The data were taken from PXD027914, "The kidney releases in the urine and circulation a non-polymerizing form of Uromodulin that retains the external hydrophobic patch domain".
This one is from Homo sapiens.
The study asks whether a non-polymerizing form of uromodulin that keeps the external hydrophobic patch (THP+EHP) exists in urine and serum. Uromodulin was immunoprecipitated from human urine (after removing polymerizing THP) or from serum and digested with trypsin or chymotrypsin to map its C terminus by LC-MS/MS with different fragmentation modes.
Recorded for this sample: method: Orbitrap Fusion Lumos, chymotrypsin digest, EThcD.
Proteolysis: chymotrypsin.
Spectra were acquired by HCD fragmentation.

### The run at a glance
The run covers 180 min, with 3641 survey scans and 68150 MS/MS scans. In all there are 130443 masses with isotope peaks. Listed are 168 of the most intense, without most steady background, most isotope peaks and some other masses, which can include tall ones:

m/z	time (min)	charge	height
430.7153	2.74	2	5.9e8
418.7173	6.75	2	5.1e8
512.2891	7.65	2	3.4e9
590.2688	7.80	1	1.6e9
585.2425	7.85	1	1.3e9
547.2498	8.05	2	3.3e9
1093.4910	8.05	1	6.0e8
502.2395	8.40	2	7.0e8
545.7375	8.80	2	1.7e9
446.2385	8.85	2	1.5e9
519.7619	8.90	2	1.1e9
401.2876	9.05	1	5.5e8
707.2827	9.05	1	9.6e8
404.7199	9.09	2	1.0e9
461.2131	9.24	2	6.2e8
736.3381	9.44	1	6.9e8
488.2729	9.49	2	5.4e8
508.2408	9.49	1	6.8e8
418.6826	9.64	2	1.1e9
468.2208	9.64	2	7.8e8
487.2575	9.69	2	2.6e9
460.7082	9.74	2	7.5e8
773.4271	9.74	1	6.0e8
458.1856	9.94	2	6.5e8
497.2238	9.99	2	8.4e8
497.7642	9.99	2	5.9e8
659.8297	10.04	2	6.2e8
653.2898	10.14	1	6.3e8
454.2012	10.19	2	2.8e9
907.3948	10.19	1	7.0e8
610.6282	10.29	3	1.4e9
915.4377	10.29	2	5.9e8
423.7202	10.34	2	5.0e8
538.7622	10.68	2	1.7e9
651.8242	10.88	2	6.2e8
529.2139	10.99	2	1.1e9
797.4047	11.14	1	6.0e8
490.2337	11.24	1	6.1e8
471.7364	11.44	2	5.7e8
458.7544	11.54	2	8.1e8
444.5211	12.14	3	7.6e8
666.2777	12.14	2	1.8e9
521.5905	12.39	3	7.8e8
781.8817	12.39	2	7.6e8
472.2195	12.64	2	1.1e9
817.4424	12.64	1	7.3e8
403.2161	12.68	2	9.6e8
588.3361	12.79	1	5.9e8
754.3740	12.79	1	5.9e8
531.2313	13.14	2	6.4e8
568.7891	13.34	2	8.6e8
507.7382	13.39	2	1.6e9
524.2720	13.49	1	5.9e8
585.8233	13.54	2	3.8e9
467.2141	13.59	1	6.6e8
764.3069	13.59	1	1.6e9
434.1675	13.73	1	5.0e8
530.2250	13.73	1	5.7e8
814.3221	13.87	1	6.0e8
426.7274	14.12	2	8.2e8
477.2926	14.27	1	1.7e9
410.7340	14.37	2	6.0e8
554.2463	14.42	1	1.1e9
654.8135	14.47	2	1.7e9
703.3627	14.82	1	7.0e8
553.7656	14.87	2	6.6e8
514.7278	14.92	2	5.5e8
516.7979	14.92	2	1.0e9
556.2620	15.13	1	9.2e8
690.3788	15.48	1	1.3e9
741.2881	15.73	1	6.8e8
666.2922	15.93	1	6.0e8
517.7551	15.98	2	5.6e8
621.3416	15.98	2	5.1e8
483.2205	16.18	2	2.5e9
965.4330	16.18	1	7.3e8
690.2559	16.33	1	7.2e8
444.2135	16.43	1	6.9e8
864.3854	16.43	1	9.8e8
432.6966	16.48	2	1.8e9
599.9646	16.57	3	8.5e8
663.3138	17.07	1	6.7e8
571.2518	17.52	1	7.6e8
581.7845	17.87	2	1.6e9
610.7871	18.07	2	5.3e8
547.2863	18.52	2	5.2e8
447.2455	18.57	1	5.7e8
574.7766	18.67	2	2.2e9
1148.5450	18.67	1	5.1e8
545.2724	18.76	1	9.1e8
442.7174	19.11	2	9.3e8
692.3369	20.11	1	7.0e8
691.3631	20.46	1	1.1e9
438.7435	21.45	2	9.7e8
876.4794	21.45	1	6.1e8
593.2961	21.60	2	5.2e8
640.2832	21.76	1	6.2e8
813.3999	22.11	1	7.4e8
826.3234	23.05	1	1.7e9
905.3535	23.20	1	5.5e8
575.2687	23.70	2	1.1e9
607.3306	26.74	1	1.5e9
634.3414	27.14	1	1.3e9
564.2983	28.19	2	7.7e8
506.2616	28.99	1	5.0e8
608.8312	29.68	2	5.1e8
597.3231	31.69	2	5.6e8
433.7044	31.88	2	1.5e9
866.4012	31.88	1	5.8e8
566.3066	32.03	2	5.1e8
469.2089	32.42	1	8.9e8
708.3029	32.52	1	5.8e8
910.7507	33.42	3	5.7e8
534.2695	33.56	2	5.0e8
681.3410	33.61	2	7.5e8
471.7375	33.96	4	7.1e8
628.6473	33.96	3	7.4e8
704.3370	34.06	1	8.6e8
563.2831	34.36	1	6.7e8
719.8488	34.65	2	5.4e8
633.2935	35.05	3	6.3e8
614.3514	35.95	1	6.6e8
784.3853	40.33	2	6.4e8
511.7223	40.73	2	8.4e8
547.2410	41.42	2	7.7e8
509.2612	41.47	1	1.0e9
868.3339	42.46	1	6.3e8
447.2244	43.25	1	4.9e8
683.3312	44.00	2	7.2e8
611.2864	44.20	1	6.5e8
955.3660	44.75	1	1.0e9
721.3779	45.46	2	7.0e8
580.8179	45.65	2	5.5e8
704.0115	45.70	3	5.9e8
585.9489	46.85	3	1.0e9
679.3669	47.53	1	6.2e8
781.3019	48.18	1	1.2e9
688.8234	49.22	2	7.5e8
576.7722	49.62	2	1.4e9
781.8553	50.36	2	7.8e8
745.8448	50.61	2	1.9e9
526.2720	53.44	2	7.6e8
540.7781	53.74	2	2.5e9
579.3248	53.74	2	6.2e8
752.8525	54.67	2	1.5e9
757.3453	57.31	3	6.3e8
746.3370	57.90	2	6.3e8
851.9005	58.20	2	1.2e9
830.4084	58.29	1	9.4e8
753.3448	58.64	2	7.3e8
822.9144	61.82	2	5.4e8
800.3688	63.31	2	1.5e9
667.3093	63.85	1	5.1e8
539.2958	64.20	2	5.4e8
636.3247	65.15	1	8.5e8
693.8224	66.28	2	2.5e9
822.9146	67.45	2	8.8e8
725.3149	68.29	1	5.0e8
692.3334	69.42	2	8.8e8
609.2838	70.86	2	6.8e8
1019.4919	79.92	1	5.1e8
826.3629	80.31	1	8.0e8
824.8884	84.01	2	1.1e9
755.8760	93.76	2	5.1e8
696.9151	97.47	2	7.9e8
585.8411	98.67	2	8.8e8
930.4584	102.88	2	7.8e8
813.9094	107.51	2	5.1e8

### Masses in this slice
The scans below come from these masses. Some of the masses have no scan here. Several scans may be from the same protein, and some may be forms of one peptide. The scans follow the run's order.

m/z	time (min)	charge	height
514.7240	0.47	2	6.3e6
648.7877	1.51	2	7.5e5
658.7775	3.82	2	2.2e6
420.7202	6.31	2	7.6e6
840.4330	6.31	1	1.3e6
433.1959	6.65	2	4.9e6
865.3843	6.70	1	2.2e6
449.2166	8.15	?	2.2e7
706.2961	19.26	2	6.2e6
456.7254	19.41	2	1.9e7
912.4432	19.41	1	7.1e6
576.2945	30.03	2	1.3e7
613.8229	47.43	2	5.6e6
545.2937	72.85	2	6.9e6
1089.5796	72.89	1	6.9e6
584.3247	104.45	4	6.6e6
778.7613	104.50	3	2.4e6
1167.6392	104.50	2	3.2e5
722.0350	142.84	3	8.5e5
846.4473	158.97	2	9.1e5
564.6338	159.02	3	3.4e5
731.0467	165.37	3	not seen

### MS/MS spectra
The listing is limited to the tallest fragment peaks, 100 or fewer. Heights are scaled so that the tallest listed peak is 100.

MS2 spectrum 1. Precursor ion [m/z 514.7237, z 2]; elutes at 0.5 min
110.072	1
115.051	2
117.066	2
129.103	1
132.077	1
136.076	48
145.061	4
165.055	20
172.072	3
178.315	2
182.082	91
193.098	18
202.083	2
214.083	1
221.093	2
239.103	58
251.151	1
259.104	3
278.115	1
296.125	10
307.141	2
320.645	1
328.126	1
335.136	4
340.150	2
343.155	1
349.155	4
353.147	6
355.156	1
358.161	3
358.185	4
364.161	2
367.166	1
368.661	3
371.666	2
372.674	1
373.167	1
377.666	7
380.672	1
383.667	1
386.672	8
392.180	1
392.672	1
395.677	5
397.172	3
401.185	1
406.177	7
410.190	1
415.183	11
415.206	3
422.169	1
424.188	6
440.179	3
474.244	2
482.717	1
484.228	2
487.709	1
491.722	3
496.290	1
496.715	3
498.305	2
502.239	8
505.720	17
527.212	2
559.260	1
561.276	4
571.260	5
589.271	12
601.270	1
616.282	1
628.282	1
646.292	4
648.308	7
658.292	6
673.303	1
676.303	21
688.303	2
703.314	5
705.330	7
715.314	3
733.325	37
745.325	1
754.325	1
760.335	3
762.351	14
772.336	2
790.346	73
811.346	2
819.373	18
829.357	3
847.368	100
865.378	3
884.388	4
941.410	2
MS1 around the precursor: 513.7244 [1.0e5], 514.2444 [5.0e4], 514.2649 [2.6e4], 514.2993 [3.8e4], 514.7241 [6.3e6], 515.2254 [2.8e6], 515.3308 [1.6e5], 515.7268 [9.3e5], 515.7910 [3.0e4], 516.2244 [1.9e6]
Peptide: SGGRGSSSGGGY
How sure: 0.70
Alternatives: GSRGGSSSGGGY (0.30)
More than one sequence is compatible with the scan.
From: Keratin, type II cytoskeletal 2 epidermal (KRT2, P35908) (or a close relative), a common contaminant, if the peptide is right
Peak labels, assuming the first: GG internal 115.051, a2+ 117.066, Imm-Y 136.076, b2+ 145.061, GGG internal 172.072, y1+ 182.082, b3+ 202.083, y2-H2O+ 221.093, y2+ 239.103, SGGG internal 259.104, y3-H2O+ 278.115, y3+ 296.125, y4-H2O+ 335.136, y4+ 353.147, b9-H2O++ 358.161, b4+ 358.185, b9++ 367.166, b10-H2O++ 386.672, b10++ 395.677, b11-H2O++ 415.183, b5+ 415.206, y5-H2O+ 422.169, b11++ 424.188, y5+ 440.179, a6+ 474.244, b6-H2O+ 484.228, b6+ 502.239, precursor-H2O++ 505.720, y6+ 527.212, a7+ 561.276, b7-H2O+ 571.260, b7+ 589.271, a8+ 648.308, b8-H2O+ 658.292, b8+ 676.303, a9+ 705.330, b9-H2O+ 715.314, b9+ 733.325, a10+ 762.351, b10-H2O+ 772.336, b10+ 790.346, a11+ 819.373, b11-H2O+ 829.357, b11+ 847.368, y10+ 884.388, y11+ 941.410

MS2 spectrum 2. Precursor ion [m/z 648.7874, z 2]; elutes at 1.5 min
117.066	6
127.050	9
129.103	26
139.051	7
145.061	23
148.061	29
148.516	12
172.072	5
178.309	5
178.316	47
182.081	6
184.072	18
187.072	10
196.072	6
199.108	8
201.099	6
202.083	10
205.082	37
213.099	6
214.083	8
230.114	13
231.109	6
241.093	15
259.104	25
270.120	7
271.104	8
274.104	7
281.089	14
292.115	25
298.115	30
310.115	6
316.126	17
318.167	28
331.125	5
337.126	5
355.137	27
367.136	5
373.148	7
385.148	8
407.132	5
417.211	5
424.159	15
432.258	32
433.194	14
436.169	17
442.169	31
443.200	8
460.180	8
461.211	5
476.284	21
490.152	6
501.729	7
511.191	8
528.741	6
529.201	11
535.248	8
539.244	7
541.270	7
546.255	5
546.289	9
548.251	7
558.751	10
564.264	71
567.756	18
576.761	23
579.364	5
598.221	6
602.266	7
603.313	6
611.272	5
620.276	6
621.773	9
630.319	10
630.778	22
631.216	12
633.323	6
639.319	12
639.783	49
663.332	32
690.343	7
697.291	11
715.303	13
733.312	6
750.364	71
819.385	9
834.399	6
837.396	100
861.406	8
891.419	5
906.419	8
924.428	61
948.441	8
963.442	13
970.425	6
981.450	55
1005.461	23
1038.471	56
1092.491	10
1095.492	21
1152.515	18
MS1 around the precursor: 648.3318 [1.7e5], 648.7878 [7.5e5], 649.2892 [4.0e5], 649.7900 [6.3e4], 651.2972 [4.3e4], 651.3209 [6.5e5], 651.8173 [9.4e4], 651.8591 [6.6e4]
Peptide: GSGGGGSSSVKGSSGE
How sure: 0.98
From: Keratin, type II cytoskeletal 2 epidermal (KRT2, P35908) (or a close relative), a common contaminant
Peak labels: a2+ 117.066, b2-H2O+ 127.050, b2+ 145.061, y1+ 148.061, GGG internal 172.072, b3-H2O+ 184.072, y2-H2O+ 187.072, b3+ 202.083, y2+ 205.082, a4+ 231.109, b4-H2O+ 241.093, b4+ 259.104, y3-H2O+ 274.104, y3+ 292.115, b5-H2O+ 298.115, b5+ 316.126, b6-H2O+ 355.137, b6+ 373.148, y5+ 436.169, b7-H2O+ 442.169, b7+ 460.180, b8-H2O+ 529.201, y13-H2O++ 539.244, y6-H2O+ 546.255, y13++ 548.251, y6+ 564.264, y14-H2O++ 567.756, y14++ 576.761, y15-H2O++ 611.272, y15++ 620.276, precursor-H2O++ 639.783, y7+ 663.332, b10-H2O+ 715.303, b10+ 733.312, y8+ 750.364, y9-H2O+ 819.385, y9+ 837.396, b11+ 861.406, y10-H2O+ 906.419, y10+ 924.428, y11-H2O+ 963.442, y11+ 981.450, b13+ 1005.461, y12+ 1038.471, b14+ 1092.491, y13+ 1095.492, y14+ 1152.515

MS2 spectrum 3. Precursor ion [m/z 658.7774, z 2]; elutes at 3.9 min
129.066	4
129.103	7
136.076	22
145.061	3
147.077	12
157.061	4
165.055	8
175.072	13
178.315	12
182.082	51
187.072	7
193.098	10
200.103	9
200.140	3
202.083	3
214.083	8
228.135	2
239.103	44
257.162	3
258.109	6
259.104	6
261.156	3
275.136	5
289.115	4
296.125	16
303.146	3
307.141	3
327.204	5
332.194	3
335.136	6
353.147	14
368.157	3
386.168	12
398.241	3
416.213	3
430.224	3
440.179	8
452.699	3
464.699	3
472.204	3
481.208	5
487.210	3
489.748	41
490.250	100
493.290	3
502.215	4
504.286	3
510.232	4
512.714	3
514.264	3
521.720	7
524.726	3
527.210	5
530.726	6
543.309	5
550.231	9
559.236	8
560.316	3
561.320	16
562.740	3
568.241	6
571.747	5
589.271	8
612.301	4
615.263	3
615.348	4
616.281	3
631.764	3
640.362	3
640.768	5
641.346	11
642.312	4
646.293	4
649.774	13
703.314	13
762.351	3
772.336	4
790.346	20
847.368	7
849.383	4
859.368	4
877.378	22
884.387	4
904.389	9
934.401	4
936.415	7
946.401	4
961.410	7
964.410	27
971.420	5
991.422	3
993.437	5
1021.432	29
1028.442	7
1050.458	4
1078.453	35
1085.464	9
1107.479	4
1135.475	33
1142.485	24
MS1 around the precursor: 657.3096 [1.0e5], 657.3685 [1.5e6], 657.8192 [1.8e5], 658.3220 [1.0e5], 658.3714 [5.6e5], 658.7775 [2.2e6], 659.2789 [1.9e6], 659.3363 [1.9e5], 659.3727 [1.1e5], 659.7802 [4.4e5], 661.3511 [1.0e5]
Peptide: SSGGGSRGGSSSGGGY
How sure: 0.99
From: Keratin, type II cytoskeletal 2 epidermal (KRT2, P35908) (or a close relative), a common contaminant
Peak labels: Imm-Y 136.076, SG internal 145.061, a2+ 147.077, b2-H2O+ 157.061, b2+ 175.072, y1+ 182.082, SGG internal 202.083, b3-H2O+ 214.083, y2+ 239.103, SGGG internal 259.104, b4+ 289.115, y3+ 296.125, y4-H2O+ 335.136, y4+ 353.147, y5+ 440.179, b13-H2O++ 502.215, y6+ 527.210, b14-H2O++ 530.726, b15-H2O++ 559.236, y14-H2O++ 562.740, b15++ 568.241, y14++ 571.747, b7+ 589.271, y15++ 615.263, b8+ 646.293, precursor-H2O++ 649.774, b9+ 703.314, a10+ 762.351, b10-H2O+ 772.336, b10+ 790.346, a11+ 849.383, b11-H2O+ 859.368, b11+ 877.378, y10+ 884.387, a12+ 936.415, b12-H2O+ 946.401, b12+ 964.410, y11+ 971.420, a13+ 993.437, b13+ 1021.432, y12+ 1028.442, a14+ 1050.458, b14+ 1078.453, y13+ 1085.464, a15+ 1107.479, b15+ 1135.475, y14+ 1142.485

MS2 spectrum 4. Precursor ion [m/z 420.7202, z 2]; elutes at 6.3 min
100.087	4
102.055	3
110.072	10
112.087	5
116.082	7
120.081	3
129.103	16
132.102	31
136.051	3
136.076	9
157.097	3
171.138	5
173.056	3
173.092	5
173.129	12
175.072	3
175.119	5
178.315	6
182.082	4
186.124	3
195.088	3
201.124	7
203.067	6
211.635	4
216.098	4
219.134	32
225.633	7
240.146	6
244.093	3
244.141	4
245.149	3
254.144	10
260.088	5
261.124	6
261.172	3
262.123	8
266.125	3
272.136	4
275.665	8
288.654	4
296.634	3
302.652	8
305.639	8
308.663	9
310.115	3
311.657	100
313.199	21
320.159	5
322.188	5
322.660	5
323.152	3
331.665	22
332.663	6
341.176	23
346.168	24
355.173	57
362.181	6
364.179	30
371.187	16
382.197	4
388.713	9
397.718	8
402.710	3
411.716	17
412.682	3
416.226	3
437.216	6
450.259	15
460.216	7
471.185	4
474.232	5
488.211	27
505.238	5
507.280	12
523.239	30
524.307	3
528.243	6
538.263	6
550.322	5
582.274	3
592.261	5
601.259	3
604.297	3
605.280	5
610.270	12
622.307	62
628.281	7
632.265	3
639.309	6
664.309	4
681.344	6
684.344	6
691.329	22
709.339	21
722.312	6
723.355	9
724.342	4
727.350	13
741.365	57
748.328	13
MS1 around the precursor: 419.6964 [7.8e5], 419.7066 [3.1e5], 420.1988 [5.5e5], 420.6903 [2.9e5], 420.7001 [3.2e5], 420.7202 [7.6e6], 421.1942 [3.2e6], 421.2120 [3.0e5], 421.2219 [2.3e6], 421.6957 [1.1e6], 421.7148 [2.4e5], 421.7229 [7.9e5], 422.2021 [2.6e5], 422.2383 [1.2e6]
Peptide: VGRHGDSL
How sure: 0.99
From: Keratin, type II cytoskeletal 2 epidermal (KRT2, P35908) (or a close relative), a common contaminant
Peak labels: Imm-H 110.072, Imm-R-NH3 112.087, a2+ 129.103, y1+ 132.102, b2+ 157.097, GD internal 173.056, DS-CO internal 175.072, HG internal 195.088, y2-H2O+ 201.124, DS internal 203.067, y2+ 219.134, b4++ 225.633, b5++ 254.144, GDS internal 260.088, b6-H2O++ 302.652, HGD internal 310.115, b6++ 311.657, b3+ 313.199, b7-H2O++ 346.168, b7++ 355.173, y7-H2O++ 362.181, y7++ 371.187, precursor-H2O++ 411.716, b4+ 450.259, b5+ 507.280, y5+ 528.243, b6-H2O+ 604.297, b6-NH3+ 605.280, b6+ 622.307, a7+ 681.344, y6+ 684.344, b7-H2O+ 691.329, b7+ 709.339, y7-H2O+ 723.355, y7-NH3+ 724.342, y7+ 741.365

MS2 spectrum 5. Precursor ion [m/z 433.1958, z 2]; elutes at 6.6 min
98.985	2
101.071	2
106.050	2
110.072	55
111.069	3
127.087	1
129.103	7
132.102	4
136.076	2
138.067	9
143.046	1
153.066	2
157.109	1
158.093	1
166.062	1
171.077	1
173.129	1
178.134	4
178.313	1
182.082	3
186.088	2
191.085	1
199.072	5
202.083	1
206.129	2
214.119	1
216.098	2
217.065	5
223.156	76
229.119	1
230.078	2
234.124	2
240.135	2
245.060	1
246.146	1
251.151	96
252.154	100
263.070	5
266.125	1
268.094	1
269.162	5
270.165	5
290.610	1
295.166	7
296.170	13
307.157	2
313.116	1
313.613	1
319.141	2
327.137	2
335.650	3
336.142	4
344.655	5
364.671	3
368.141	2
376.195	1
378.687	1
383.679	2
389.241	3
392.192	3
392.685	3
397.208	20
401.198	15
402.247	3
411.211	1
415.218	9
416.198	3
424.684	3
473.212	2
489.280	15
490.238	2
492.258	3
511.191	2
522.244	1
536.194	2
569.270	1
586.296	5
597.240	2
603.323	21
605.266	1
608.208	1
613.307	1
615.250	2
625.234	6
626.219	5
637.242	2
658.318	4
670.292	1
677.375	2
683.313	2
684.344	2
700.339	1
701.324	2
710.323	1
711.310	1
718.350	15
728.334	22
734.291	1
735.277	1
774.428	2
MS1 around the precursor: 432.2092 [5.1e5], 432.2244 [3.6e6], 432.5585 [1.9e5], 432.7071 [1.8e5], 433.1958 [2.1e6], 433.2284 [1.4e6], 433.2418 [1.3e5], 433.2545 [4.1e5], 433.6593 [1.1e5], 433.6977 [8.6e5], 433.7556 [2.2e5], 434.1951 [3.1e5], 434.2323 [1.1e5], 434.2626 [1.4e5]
Peptide: M(+15.99)DNSRNL
How sure: 0.85
From: Keratin, type II cytoskeletal 2 epidermal (KRT2, P35908) (or a close relative), a common contaminant
Peak labels: y1+ 132.102, b2-CH4SO+ 199.072, y2-NH3+ 229.119, b2-H2O+ 245.060, y2+ 246.146, b2+ 263.070, b3-CH4SO+ 313.116, precursor-CH4SO++ 401.198, y3+ 402.247, precursor-NH3++ 424.684, y4+ 489.280, y5-NH3+ 586.296, y5+ 603.323, b6-CH4SO+ 670.292, y6-H2O+ 700.339, y6-NH3+ 701.324, y6+ 718.350, b6+ 734.291

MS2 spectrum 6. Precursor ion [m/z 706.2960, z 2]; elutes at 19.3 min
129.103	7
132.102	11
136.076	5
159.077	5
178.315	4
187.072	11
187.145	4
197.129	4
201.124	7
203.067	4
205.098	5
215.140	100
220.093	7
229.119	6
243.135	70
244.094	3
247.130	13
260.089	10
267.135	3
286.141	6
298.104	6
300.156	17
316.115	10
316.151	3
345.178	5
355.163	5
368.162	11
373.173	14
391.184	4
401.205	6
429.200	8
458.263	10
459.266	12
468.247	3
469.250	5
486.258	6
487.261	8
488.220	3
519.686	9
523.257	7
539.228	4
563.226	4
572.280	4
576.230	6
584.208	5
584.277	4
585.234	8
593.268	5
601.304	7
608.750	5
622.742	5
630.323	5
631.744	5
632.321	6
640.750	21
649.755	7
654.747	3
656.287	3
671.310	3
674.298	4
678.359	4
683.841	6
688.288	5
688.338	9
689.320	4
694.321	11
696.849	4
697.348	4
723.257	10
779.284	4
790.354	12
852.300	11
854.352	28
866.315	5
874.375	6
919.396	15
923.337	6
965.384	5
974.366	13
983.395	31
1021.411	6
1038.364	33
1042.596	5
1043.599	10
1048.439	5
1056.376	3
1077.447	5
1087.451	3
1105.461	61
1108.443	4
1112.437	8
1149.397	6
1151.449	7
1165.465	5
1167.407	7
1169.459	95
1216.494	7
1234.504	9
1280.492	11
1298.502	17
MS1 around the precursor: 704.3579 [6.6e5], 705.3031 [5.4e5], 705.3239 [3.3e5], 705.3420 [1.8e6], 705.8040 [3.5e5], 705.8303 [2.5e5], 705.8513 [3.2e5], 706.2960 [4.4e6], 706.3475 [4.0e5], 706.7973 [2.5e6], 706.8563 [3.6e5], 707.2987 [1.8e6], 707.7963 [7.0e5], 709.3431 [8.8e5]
Peptide: LEGEEC(+57.02)RM(+15.99)SGDL
How sure: 0.99
From: Keratin, type II cytoskeletal 2 epidermal (KRT2, P35908) (or a close relative), a common contaminant
Peak labels: y1+ 132.102, EG-CO internal 159.077, EG internal 187.072, a2+ 215.140, y2-H2O+ 229.119, b2+ 243.135, y2+ 247.130, SGD internal 260.089, y3-H2O+ 286.141, EGE-H2O internal 298.104, b3+ 300.156, EGE internal 316.115, y4-H2O+ 373.173, y4+ 391.184, a4+ 401.205, b4+ 429.200, y10-H2O++ 576.230, y10++ 585.234, y6-CH4SO+ 630.323, b11-H2O++ 631.744, b11++ 640.750, y11++ 649.755, precursor-CH4SO++ 674.298, y6+ 694.321, y7-CH4SO+ 790.354, y7+ 854.352, b7+ 874.375, y8-CH4SO+ 919.396, y8-H2O+ 965.384, y8+ 983.395, b8+ 1021.411, y9-CH4SO+ 1048.439, y10-CH4SO+ 1105.461, b9+ 1108.443, y9+ 1112.437, y10-H2O+ 1151.449, b10+ 1165.465, y10+ 1169.459, b11-CH4SO+ 1216.494, y11-CH4SO+ 1234.504, b11+ 1280.492, y11+ 1298.502

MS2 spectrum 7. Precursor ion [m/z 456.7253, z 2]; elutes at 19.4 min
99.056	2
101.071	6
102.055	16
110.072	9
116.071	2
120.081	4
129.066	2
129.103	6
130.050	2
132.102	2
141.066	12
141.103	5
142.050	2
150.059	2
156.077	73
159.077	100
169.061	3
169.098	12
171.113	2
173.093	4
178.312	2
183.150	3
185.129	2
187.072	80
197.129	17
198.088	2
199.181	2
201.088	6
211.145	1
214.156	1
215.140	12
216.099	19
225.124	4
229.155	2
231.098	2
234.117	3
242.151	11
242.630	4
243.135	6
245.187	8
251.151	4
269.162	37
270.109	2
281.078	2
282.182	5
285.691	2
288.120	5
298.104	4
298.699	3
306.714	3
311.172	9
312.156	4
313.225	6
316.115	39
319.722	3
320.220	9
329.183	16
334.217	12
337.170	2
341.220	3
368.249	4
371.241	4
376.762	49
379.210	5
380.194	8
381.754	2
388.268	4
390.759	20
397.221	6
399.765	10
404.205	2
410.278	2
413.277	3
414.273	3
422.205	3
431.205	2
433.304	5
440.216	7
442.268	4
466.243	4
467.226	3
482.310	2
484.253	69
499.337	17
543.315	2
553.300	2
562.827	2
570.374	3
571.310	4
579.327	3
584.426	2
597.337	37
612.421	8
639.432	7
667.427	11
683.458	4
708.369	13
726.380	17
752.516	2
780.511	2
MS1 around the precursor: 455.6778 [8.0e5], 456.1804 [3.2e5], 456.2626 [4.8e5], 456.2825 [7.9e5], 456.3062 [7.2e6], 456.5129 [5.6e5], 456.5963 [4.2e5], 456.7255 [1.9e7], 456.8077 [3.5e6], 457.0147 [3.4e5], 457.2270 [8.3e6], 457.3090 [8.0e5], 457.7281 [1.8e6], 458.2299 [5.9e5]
Peptide: DAEISQIH
How sure: 0.99
From: Keratin, type II cytoskeletal 2 epidermal (KRT2, P35908) (or a close relative), a common contaminant
Peak labels: Imm-Q 101.071, Imm-E 102.055, Imm-H 110.072, y1+ 156.077, a2+ 159.077, b2-H2O+ 169.061, AE-CO internal 173.093, b2+ 187.072, SQ-H2O internal 198.088, AE internal 201.088, QI-CO internal 214.156, EI-CO internal 215.140, SQ internal 216.099, EI-H2O internal 225.124, y4-NH3++ 234.117, QI internal 242.151, y4++ 242.630, EI internal 243.135, y2-H2O+ 251.151, y2+ 269.162, a3+ 288.120, b3-H2O+ 298.104, ISQ-H2O internal 311.172, b3+ 316.115, ISQ internal 329.183, y3-H2O+ 379.210, y3-NH3+ 380.194, y3+ 397.221, ISQI internal 442.268, y4-H2O+ 466.243, y4-NH3+ 467.226, y4+ 484.253, y5-H2O+ 579.327, y5+ 597.337, y6-H2O+ 708.369, y6+ 726.380

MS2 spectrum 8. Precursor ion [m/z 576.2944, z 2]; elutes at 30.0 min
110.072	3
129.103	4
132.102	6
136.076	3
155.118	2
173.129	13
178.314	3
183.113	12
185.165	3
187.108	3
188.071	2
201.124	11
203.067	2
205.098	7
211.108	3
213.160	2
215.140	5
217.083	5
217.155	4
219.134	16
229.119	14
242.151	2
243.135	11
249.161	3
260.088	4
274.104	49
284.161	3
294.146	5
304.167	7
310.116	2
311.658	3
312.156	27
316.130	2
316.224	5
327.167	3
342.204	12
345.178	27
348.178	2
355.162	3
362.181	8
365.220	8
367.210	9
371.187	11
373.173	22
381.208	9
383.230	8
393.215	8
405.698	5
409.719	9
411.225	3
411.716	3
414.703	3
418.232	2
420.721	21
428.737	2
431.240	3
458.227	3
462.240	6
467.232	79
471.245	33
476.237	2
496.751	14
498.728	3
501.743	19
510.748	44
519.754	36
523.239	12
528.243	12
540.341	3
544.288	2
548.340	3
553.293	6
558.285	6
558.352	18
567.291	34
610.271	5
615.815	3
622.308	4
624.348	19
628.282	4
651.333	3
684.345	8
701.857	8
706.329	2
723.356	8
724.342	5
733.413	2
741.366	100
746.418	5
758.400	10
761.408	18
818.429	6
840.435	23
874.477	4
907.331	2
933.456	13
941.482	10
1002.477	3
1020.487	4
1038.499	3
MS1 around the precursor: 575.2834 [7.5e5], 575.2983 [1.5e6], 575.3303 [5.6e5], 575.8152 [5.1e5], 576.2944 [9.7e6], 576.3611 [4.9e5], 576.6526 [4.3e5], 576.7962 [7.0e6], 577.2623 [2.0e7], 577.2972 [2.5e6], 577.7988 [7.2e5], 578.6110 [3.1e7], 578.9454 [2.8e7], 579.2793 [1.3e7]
Relative to scan 4, the neutral mass is about 311.15 Da heavier. Shared peaks include that scan's y1+, y2+, y5+, y6+, y7+ and y7++. Shifted by that mass, divided by the ion's charge: that scan's b3+ to 624.348 (b6+ here), b4+ to 761.408 (b7+ here), b4++ to 381.208 (b7++ here), b5+ to 818.429 (b8+ here), b5++ to 409.719 (b8++ here).
Peptide: (-17.03)-QVTVGRHGDSL
How sure: 0.99
From: Keratin, type II cytoskeletal 2 epidermal (KRT2, P35908) (or a close relative), a common contaminant
Peak labels: Imm-H 110.072, y1+ 132.102, a2+ 183.113, y2-H2O+ 201.124, DS internal 203.067, b2+ 211.108, y2+ 219.134, GDS internal 260.088, a3+ 284.161, b3-H2O+ 294.146, b6-NH3++ 304.167, HGD internal 310.116, b3+ 312.156, y7-H2O++ 362.181, y7++ 371.187, y4-H2O+ 373.173, b7++ 381.208, a4+ 383.230, b4-H2O+ 393.215, b8++ 409.719, b4+ 411.225, y8-H2O++ 411.716, y8++ 420.721, b9-H2O++ 458.227, y9-H2O++ 462.240, b9++ 467.232, y9++ 471.245, b10-H2O++ 501.743, b10++ 510.748, y5+ 528.243, precursor-H2O++ 567.291, b6+ 624.348, y6+ 684.345, y7-H2O+ 723.356, y7-NH3+ 724.342, a7+ 733.413, y7+ 741.366, b7+ 761.408, b8+ 818.429, y8+ 840.435, b9+ 933.456, y9+ 941.482, b10-H2O+ 1002.477, b10+ 1020.487

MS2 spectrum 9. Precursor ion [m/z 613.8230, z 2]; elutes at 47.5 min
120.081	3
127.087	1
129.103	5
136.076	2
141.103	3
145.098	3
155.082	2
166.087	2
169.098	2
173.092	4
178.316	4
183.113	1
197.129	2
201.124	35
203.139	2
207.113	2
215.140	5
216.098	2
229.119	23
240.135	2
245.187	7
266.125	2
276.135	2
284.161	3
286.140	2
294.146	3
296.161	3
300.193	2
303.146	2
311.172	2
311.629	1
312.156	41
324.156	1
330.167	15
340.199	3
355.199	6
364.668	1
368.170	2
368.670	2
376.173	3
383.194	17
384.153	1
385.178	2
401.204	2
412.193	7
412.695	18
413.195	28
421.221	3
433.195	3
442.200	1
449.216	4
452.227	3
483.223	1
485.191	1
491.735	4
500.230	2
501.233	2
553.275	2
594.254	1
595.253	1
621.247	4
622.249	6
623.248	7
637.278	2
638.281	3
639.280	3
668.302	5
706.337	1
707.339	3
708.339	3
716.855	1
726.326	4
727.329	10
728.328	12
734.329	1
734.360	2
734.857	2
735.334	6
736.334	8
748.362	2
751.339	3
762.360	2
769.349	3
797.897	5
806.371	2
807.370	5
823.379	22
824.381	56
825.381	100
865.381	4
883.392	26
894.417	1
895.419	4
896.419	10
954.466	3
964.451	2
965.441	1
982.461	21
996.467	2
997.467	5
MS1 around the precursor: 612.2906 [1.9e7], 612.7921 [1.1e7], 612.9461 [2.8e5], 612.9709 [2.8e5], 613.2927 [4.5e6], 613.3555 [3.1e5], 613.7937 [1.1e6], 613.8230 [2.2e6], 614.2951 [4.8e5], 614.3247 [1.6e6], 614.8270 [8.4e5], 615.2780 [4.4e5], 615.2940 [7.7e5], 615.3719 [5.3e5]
Peptide: HQSVTDTNVIL
How sure: 0.90
From: Keratin, type II cytoskeletal 2 epidermal (KRT2, P35908) (or a close relative), a common contaminant
Peak labels: y2+ 245.187, b2+ 266.125, b7-H2O++ 376.173, b7++ 385.178, b8-H2O++ 433.195, b8++ 442.200, b4+ 452.227, b9-NH3++ 483.223, b9++ 491.735, b5+ 553.275, b6+ 668.302, b7-H2O+ 751.339, b7+ 769.349, b8-H2O+ 865.381, b8+ 883.392, a9+ 954.466, b9-H2O+ 964.451, b9-NH3+ 965.441, b9+ 982.461

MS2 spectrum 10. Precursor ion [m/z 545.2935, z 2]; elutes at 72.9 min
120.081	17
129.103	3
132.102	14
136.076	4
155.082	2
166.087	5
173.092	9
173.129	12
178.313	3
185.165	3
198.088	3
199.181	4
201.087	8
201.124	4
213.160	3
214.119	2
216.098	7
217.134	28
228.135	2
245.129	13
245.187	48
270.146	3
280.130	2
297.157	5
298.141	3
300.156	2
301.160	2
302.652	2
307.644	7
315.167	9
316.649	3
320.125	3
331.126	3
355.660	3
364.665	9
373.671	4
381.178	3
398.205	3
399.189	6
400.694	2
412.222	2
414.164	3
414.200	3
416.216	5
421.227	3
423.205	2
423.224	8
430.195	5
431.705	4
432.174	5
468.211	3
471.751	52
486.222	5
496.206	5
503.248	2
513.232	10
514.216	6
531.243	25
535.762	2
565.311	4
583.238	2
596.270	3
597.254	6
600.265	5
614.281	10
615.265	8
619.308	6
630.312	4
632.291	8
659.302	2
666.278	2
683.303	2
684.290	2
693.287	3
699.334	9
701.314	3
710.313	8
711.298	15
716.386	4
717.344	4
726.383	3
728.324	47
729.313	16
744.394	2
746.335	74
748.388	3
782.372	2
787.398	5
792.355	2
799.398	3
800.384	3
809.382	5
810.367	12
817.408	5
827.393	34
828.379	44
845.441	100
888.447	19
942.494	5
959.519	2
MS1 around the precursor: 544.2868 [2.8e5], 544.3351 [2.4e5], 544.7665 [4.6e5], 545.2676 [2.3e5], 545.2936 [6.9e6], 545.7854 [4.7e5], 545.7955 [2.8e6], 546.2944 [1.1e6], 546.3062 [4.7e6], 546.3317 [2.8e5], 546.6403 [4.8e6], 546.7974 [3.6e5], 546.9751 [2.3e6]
Against scan 9, this peptide measures about 137.06 Da lighter. The peaks in common include scan 9's y2+. Moved by the same mass: that scan's b4+ to 315.167 (b3+ here), b5+ to 416.216 (b4+ here), b6+ to 531.243 (b5+ here), b7+ to 632.291 (b6+ here), b8+ to 746.335 (b7+ here).
Peptide: QSVTDTNVIL
How sure: 0.99
From: Keratin, type II cytoskeletal 2 epidermal (KRT2, P35908) (or a close relative), a common contaminant
Peak labels: y1+ 132.102, VT-CO internal 173.129, VI-CO internal 185.165, b2-H2O+ 198.088, VT internal 201.124, VI internal 213.160, NV internal 214.119, b2+ 216.098, y2+ 245.187, b3-H2O+ 297.157, b3-NH3+ 298.141, b3+ 315.167, DTN internal 331.126, b4-H2O+ 398.205, b4-NH3+ 399.189, b4+ 416.216, DTNV internal 430.195, TDTN internal 432.174, a5+ 503.248, b5-H2O+ 513.232, b5-NH3+ 514.216, b5+ 531.243, b6-H2O+ 614.281, b6-NH3+ 615.265, b6+ 632.291, b7-H2O+ 728.324, b7-NH3+ 729.313, b7+ 746.335, b8-H2O+ 827.393, b8-NH3+ 828.379

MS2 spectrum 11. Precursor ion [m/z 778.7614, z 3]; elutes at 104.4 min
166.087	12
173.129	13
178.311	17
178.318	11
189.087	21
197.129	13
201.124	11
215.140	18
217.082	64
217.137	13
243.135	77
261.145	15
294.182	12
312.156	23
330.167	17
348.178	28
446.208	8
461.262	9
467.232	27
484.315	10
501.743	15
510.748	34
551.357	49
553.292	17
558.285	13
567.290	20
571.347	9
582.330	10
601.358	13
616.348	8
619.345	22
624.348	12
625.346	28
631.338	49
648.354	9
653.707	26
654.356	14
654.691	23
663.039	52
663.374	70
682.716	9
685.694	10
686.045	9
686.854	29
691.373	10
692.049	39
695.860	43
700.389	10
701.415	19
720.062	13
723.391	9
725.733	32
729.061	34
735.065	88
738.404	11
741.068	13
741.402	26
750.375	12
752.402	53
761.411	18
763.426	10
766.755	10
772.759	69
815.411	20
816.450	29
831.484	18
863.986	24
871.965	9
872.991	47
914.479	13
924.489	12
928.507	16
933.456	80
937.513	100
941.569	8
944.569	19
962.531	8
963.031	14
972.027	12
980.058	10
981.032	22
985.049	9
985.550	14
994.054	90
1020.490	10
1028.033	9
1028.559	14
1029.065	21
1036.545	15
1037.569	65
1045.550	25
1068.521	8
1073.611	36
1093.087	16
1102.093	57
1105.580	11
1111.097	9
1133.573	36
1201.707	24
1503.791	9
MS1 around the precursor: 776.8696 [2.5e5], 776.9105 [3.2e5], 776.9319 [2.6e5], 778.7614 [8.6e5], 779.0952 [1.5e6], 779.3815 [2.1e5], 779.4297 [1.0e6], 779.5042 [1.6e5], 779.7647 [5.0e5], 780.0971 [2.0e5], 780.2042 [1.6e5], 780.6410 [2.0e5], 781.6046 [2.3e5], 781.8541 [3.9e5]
Compared with scan 8, this peptide measures about 1182.69 Da heavier. Shared peaks include that scan's b3+, b6+, b7+, b9+, b9++, b10+ and b10++. Shifted by that mass, divided by the ion's charge: that scan's y7++ to 962.531 (y17++ here).
Peptide: (-17.03)-QVTVGRHGDSLKEIKIEISEL
How sure: 0.99
From: Keratin, type II cytoskeletal 2 epidermal (KRT2, P35908) (or a close relative), a common contaminant
Peak labels: VT-CO internal 173.129, SE-CO internal 189.087, VT internal 201.124, SE internal 217.082, y2-H2O+ 243.135, y2+ 261.145, b3+ 312.156, y3-H2O+ 330.167, y3+ 348.178, y4+ 461.262, b9++ 467.232, LKEI internal 484.315, b10-H2O++ 501.743, b10++ 510.748, b11-H2O++ 558.285, b11++ 567.290, y10++ 601.358, b6+ 624.348, b12++ 631.338, b13-H2O++ 686.854, b13++ 695.860, y12++ 701.415, b14++ 752.402, b7+ 761.411, precursor-H2O+++ 772.759, b15++ 816.450, y7+ 831.484, b16-H2O++ 863.986, b16++ 872.991, b17-H2O++ 928.507, b9+ 933.456, b17++ 937.513, y8+ 944.569, y17++ 962.531, y17++ 13C 963.031, b18-H2O++ 985.049, b18-NH3++ 985.550, b18++ 994.054, b10+ 1020.490, b19-H2O++ 1028.559, b19-NH3++ 1029.065, b19++ 1037.569, y9+ 1073.611, b20-H2O++ 1093.087, b20++ 1102.093, a11+ 1105.580, b11+ 1133.573, y10+ 1201.707, b14+ 1503.791

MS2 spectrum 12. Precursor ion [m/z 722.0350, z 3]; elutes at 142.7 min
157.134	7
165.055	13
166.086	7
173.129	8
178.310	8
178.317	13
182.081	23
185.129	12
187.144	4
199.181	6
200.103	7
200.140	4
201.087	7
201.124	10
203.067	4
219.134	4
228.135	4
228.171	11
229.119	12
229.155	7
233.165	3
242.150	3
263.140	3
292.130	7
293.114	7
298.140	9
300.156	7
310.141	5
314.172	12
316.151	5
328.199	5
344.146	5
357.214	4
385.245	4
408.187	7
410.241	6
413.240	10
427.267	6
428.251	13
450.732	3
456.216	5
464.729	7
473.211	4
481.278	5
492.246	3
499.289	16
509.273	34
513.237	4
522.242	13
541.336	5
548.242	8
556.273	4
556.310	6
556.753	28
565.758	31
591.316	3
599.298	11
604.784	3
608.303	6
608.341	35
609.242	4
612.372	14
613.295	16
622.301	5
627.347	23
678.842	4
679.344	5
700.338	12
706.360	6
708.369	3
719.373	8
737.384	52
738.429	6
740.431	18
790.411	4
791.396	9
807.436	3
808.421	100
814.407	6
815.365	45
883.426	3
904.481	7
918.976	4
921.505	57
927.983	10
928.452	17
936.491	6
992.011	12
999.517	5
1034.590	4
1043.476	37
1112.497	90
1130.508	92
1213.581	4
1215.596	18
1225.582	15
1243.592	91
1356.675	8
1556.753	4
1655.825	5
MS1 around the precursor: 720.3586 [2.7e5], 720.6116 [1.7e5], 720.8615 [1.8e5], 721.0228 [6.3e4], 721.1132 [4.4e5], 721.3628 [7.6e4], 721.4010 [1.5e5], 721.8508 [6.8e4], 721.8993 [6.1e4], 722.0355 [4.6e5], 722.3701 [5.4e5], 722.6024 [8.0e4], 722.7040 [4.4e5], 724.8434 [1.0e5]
Peptide: DNNRSLDLDSIIAEVKAQY
How sure: 0.75
Alternatives: DNSRNLDLDSIIAEVKAQY (0.15)
More than one sequence is compatible with the scan.
Peak labels, assuming the first: IA-CO internal 157.134, SL-CO internal 173.129, y1+ 182.081, IA internal 185.129, AQ internal 200.103, KA internal 200.140, AE internal 201.087, SL internal 201.124, DS internal 203.067, VK internal 228.171, LD internal 229.119, y2-H2O+ 292.130, y2-NH3+ 293.114, SLD-H2O internal 298.140, AEV internal 300.156, y2+ 310.141, IAE internal 314.172, SLD internal 316.151, KAQ internal 328.199, DLD internal 344.146, EVK internal 357.214, SIIA internal 385.245, b7++ 408.187, IAEV internal 413.240, VKAQ internal 427.267, AEVK internal 428.251, b8-NH3++ 456.216, b8++ 464.729, y4-NH3+ 492.246, y4+ 509.273, b9-H2O++ 513.237, b9++ 522.242, b10-H2O++ 556.753, b10++ 565.758, y5-NH3+ 591.316, y5+ 608.341, b11-H2O++ 613.295, b11++ 622.301, b12++ 678.842, b12++ 13C 679.344, b6+ 700.338, y6-H2O+ 719.373, y6+ 737.384, y7-H2O+ 790.411, y7-NH3+ 791.396, y7+ 808.421, b7+ 815.365, y8-NH3+ 904.481, b17-H2O++ 918.976, y8+ 921.505, b17++ 927.983, b8+ 928.452, b18++ 992.011, y9+ 1034.590, b9+ 1043.476, b10-H2O+ 1112.497, b10+ 1130.508, a11+ 1215.596, b11-H2O+ 1225.582, b11+ 1243.592, b12+ 1356.675, b14+ 1556.753, b15+ 1655.825

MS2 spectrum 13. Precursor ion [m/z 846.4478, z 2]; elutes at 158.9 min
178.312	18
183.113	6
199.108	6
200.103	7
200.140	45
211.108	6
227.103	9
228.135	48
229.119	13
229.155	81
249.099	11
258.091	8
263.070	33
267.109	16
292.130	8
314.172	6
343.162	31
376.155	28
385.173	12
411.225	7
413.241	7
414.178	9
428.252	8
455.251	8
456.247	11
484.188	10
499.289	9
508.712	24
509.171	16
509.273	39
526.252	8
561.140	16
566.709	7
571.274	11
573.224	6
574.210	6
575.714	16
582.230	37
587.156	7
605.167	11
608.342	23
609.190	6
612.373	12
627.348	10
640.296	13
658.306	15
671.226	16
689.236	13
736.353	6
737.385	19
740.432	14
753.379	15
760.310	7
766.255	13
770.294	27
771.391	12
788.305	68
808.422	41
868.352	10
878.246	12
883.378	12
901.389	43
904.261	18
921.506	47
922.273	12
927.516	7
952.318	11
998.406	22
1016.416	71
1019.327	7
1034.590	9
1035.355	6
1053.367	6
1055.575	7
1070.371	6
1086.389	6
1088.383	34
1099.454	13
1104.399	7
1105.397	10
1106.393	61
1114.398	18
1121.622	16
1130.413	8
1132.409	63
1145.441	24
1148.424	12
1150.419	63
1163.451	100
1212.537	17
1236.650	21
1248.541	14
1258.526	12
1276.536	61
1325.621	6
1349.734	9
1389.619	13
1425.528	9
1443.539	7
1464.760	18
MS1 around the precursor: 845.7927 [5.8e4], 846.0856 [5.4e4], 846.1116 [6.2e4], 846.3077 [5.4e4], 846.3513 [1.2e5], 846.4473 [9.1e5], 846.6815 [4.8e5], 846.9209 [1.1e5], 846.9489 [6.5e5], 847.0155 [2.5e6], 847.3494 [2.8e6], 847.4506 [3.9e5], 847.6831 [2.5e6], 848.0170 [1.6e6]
Peptide: NLDLDSIIAEVKAQY
How sure: 0.99
From: Keratin, type II cytoskeletal 2 epidermal (KRT2, P35908) (or a close relative), a common contaminant
Peak labels: a2+ 200.140, b2-NH3+ 211.108, b2+ 228.135, y2-H2O+ 292.130, IAE internal 314.172, b3+ 343.162, IAEV internal 413.241, a4+ 428.252, b4+ 456.247, y4+ 509.273, b5+ 571.274, y5+ 608.342, b6-H2O+ 640.296, b6+ 658.306, y6+ 737.385, b7-H2O+ 753.379, b7+ 771.391, y7+ 808.422, y8+ 921.506, y9+ 1034.590, y10+ 1121.622, y11+ 1236.650, y12+ 1349.734, y13+ 1464.760

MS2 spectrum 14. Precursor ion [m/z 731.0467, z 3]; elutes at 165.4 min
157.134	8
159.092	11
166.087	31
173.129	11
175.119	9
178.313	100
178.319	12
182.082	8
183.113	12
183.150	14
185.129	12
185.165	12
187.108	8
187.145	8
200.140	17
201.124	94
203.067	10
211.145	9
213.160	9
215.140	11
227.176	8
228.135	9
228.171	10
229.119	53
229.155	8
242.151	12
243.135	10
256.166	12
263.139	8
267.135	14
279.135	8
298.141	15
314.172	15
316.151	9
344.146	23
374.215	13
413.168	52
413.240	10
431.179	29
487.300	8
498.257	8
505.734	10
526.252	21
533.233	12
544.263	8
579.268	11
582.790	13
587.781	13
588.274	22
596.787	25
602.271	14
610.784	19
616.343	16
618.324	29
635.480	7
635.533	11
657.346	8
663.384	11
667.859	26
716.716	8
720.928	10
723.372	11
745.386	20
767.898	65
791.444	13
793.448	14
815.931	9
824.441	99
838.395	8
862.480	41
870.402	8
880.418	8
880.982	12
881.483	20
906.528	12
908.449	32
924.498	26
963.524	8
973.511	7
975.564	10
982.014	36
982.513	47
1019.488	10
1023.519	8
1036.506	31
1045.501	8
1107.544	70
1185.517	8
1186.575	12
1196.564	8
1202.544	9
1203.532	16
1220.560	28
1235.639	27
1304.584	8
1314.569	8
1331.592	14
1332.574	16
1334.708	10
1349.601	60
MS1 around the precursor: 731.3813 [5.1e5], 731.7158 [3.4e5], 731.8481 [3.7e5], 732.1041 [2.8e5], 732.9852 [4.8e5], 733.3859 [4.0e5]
Peptide: DLDSIIAEVKAQYEEIAQR
How sure: 0.99
From: Keratin, type II cytoskeletal 2 epidermal (KRT2, P35908) (or a close relative), a common contaminant
Peak labels: IA-CO internal 157.134, y1+ 175.119, IA internal 185.129, KA internal 200.140, a2+ 201.124, DS internal 203.067, EI-CO internal 215.140, II internal 227.176, VK internal 228.171, b2+ 229.119, EI internal 243.135, IAE internal 314.172, a3+ 316.151, b3+ 344.146, y3+ 374.215, b4-H2O+ 413.168, IAEV internal 413.240, b4+ 431.179, y4+ 487.300, b5-H2O+ 526.252, b5+ 544.263, y5+ 616.343, y10++ 618.324, b6+ 657.346, y11++ 667.859, y12-H2O++ 723.372, y6+ 745.386, y13++ 767.898, y14-NH3++ 815.931, y14++ 824.441, y15++ 880.982, y15++ 13C 881.483, y7+ 908.449, y16++ 924.498, y17++ 982.014, y17++ 13C 982.513, y8-NH3+ 1019.488, y8+ 1036.506, y9+ 1107.544, y10+ 1235.639, y11+ 1334.708

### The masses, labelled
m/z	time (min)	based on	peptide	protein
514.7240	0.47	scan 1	SGGRGSSSGGGY (uncertain)	KRT2 (or a close relative), a contaminant, if the peptide is right
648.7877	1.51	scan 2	GSGGGGSSSVKGSSGE	KRT2 (or a close relative), a contaminant
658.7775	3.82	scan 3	SSGGGSRGGSSSGGGY	KRT2 (or a close relative), a contaminant
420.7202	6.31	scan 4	VGRHGDSL	KRT2 (or a close relative), a contaminant
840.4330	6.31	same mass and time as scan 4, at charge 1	VGRHGDSL	KRT2 (or a close relative), a contaminant
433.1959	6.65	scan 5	M(+15.99)DNSRNL	KRT2 (or a close relative), a contaminant
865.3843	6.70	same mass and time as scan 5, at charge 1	M(+15.99)DNSRNL	KRT2 (or a close relative), a contaminant
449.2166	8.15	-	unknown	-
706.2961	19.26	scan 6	LEGEEC(+57.02)RM(+15.99)SGDL	KRT2 (or a close relative), a contaminant
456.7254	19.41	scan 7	DAEISQIH	KRT2 (or a close relative), a contaminant
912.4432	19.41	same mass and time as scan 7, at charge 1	DAEISQIH	KRT2 (or a close relative), a contaminant
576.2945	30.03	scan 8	(-17.03)-QVTVGRHGDSL	KRT2 (or a close relative), a contaminant
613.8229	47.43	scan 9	HQSVTDTNVIL	KRT2 (or a close relative), a contaminant
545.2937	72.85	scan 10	QSVTDTNVIL	KRT2 (or a close relative), a contaminant
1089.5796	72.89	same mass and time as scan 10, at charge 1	QSVTDTNVIL	KRT2 (or a close relative), a contaminant
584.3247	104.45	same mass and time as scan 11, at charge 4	(-17.03)-QVTVGRHGDSLKEIKIEISEL	KRT2 (or a close relative), a contaminant
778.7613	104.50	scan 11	(-17.03)-QVTVGRHGDSLKEIKIEISEL	KRT2 (or a close relative), a contaminant
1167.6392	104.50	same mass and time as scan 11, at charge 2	(-17.03)-QVTVGRHGDSLKEIKIEISEL	KRT2 (or a close relative), a contaminant
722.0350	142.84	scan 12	DNNRSLDLDSIIAEVKAQY (uncertain)	-
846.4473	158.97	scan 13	NLDLDSIIAEVKAQY	KRT2 (or a close relative), a contaminant
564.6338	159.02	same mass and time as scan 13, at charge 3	NLDLDSIIAEVKAQY	KRT2 (or a close relative), a contaminant
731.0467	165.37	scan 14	DLDSIIAEVKAQYEEIAQR	KRT2 (or a close relative), a contaminant

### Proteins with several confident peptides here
- Scans 2, 3, 4, 5, 6, 7, 8, 9, 10, 11, 13 and 14: 12 peptides of Keratin, type II cytoskeletal 2 epidermal (KRT2, P35908), a common contaminant. These scans cover residues 318-335, 337-362, 379-399, 484-495 and 597-628 of its 639 residues. 2 of the peptides could also come from a close relative. Scan 1 may belong here too.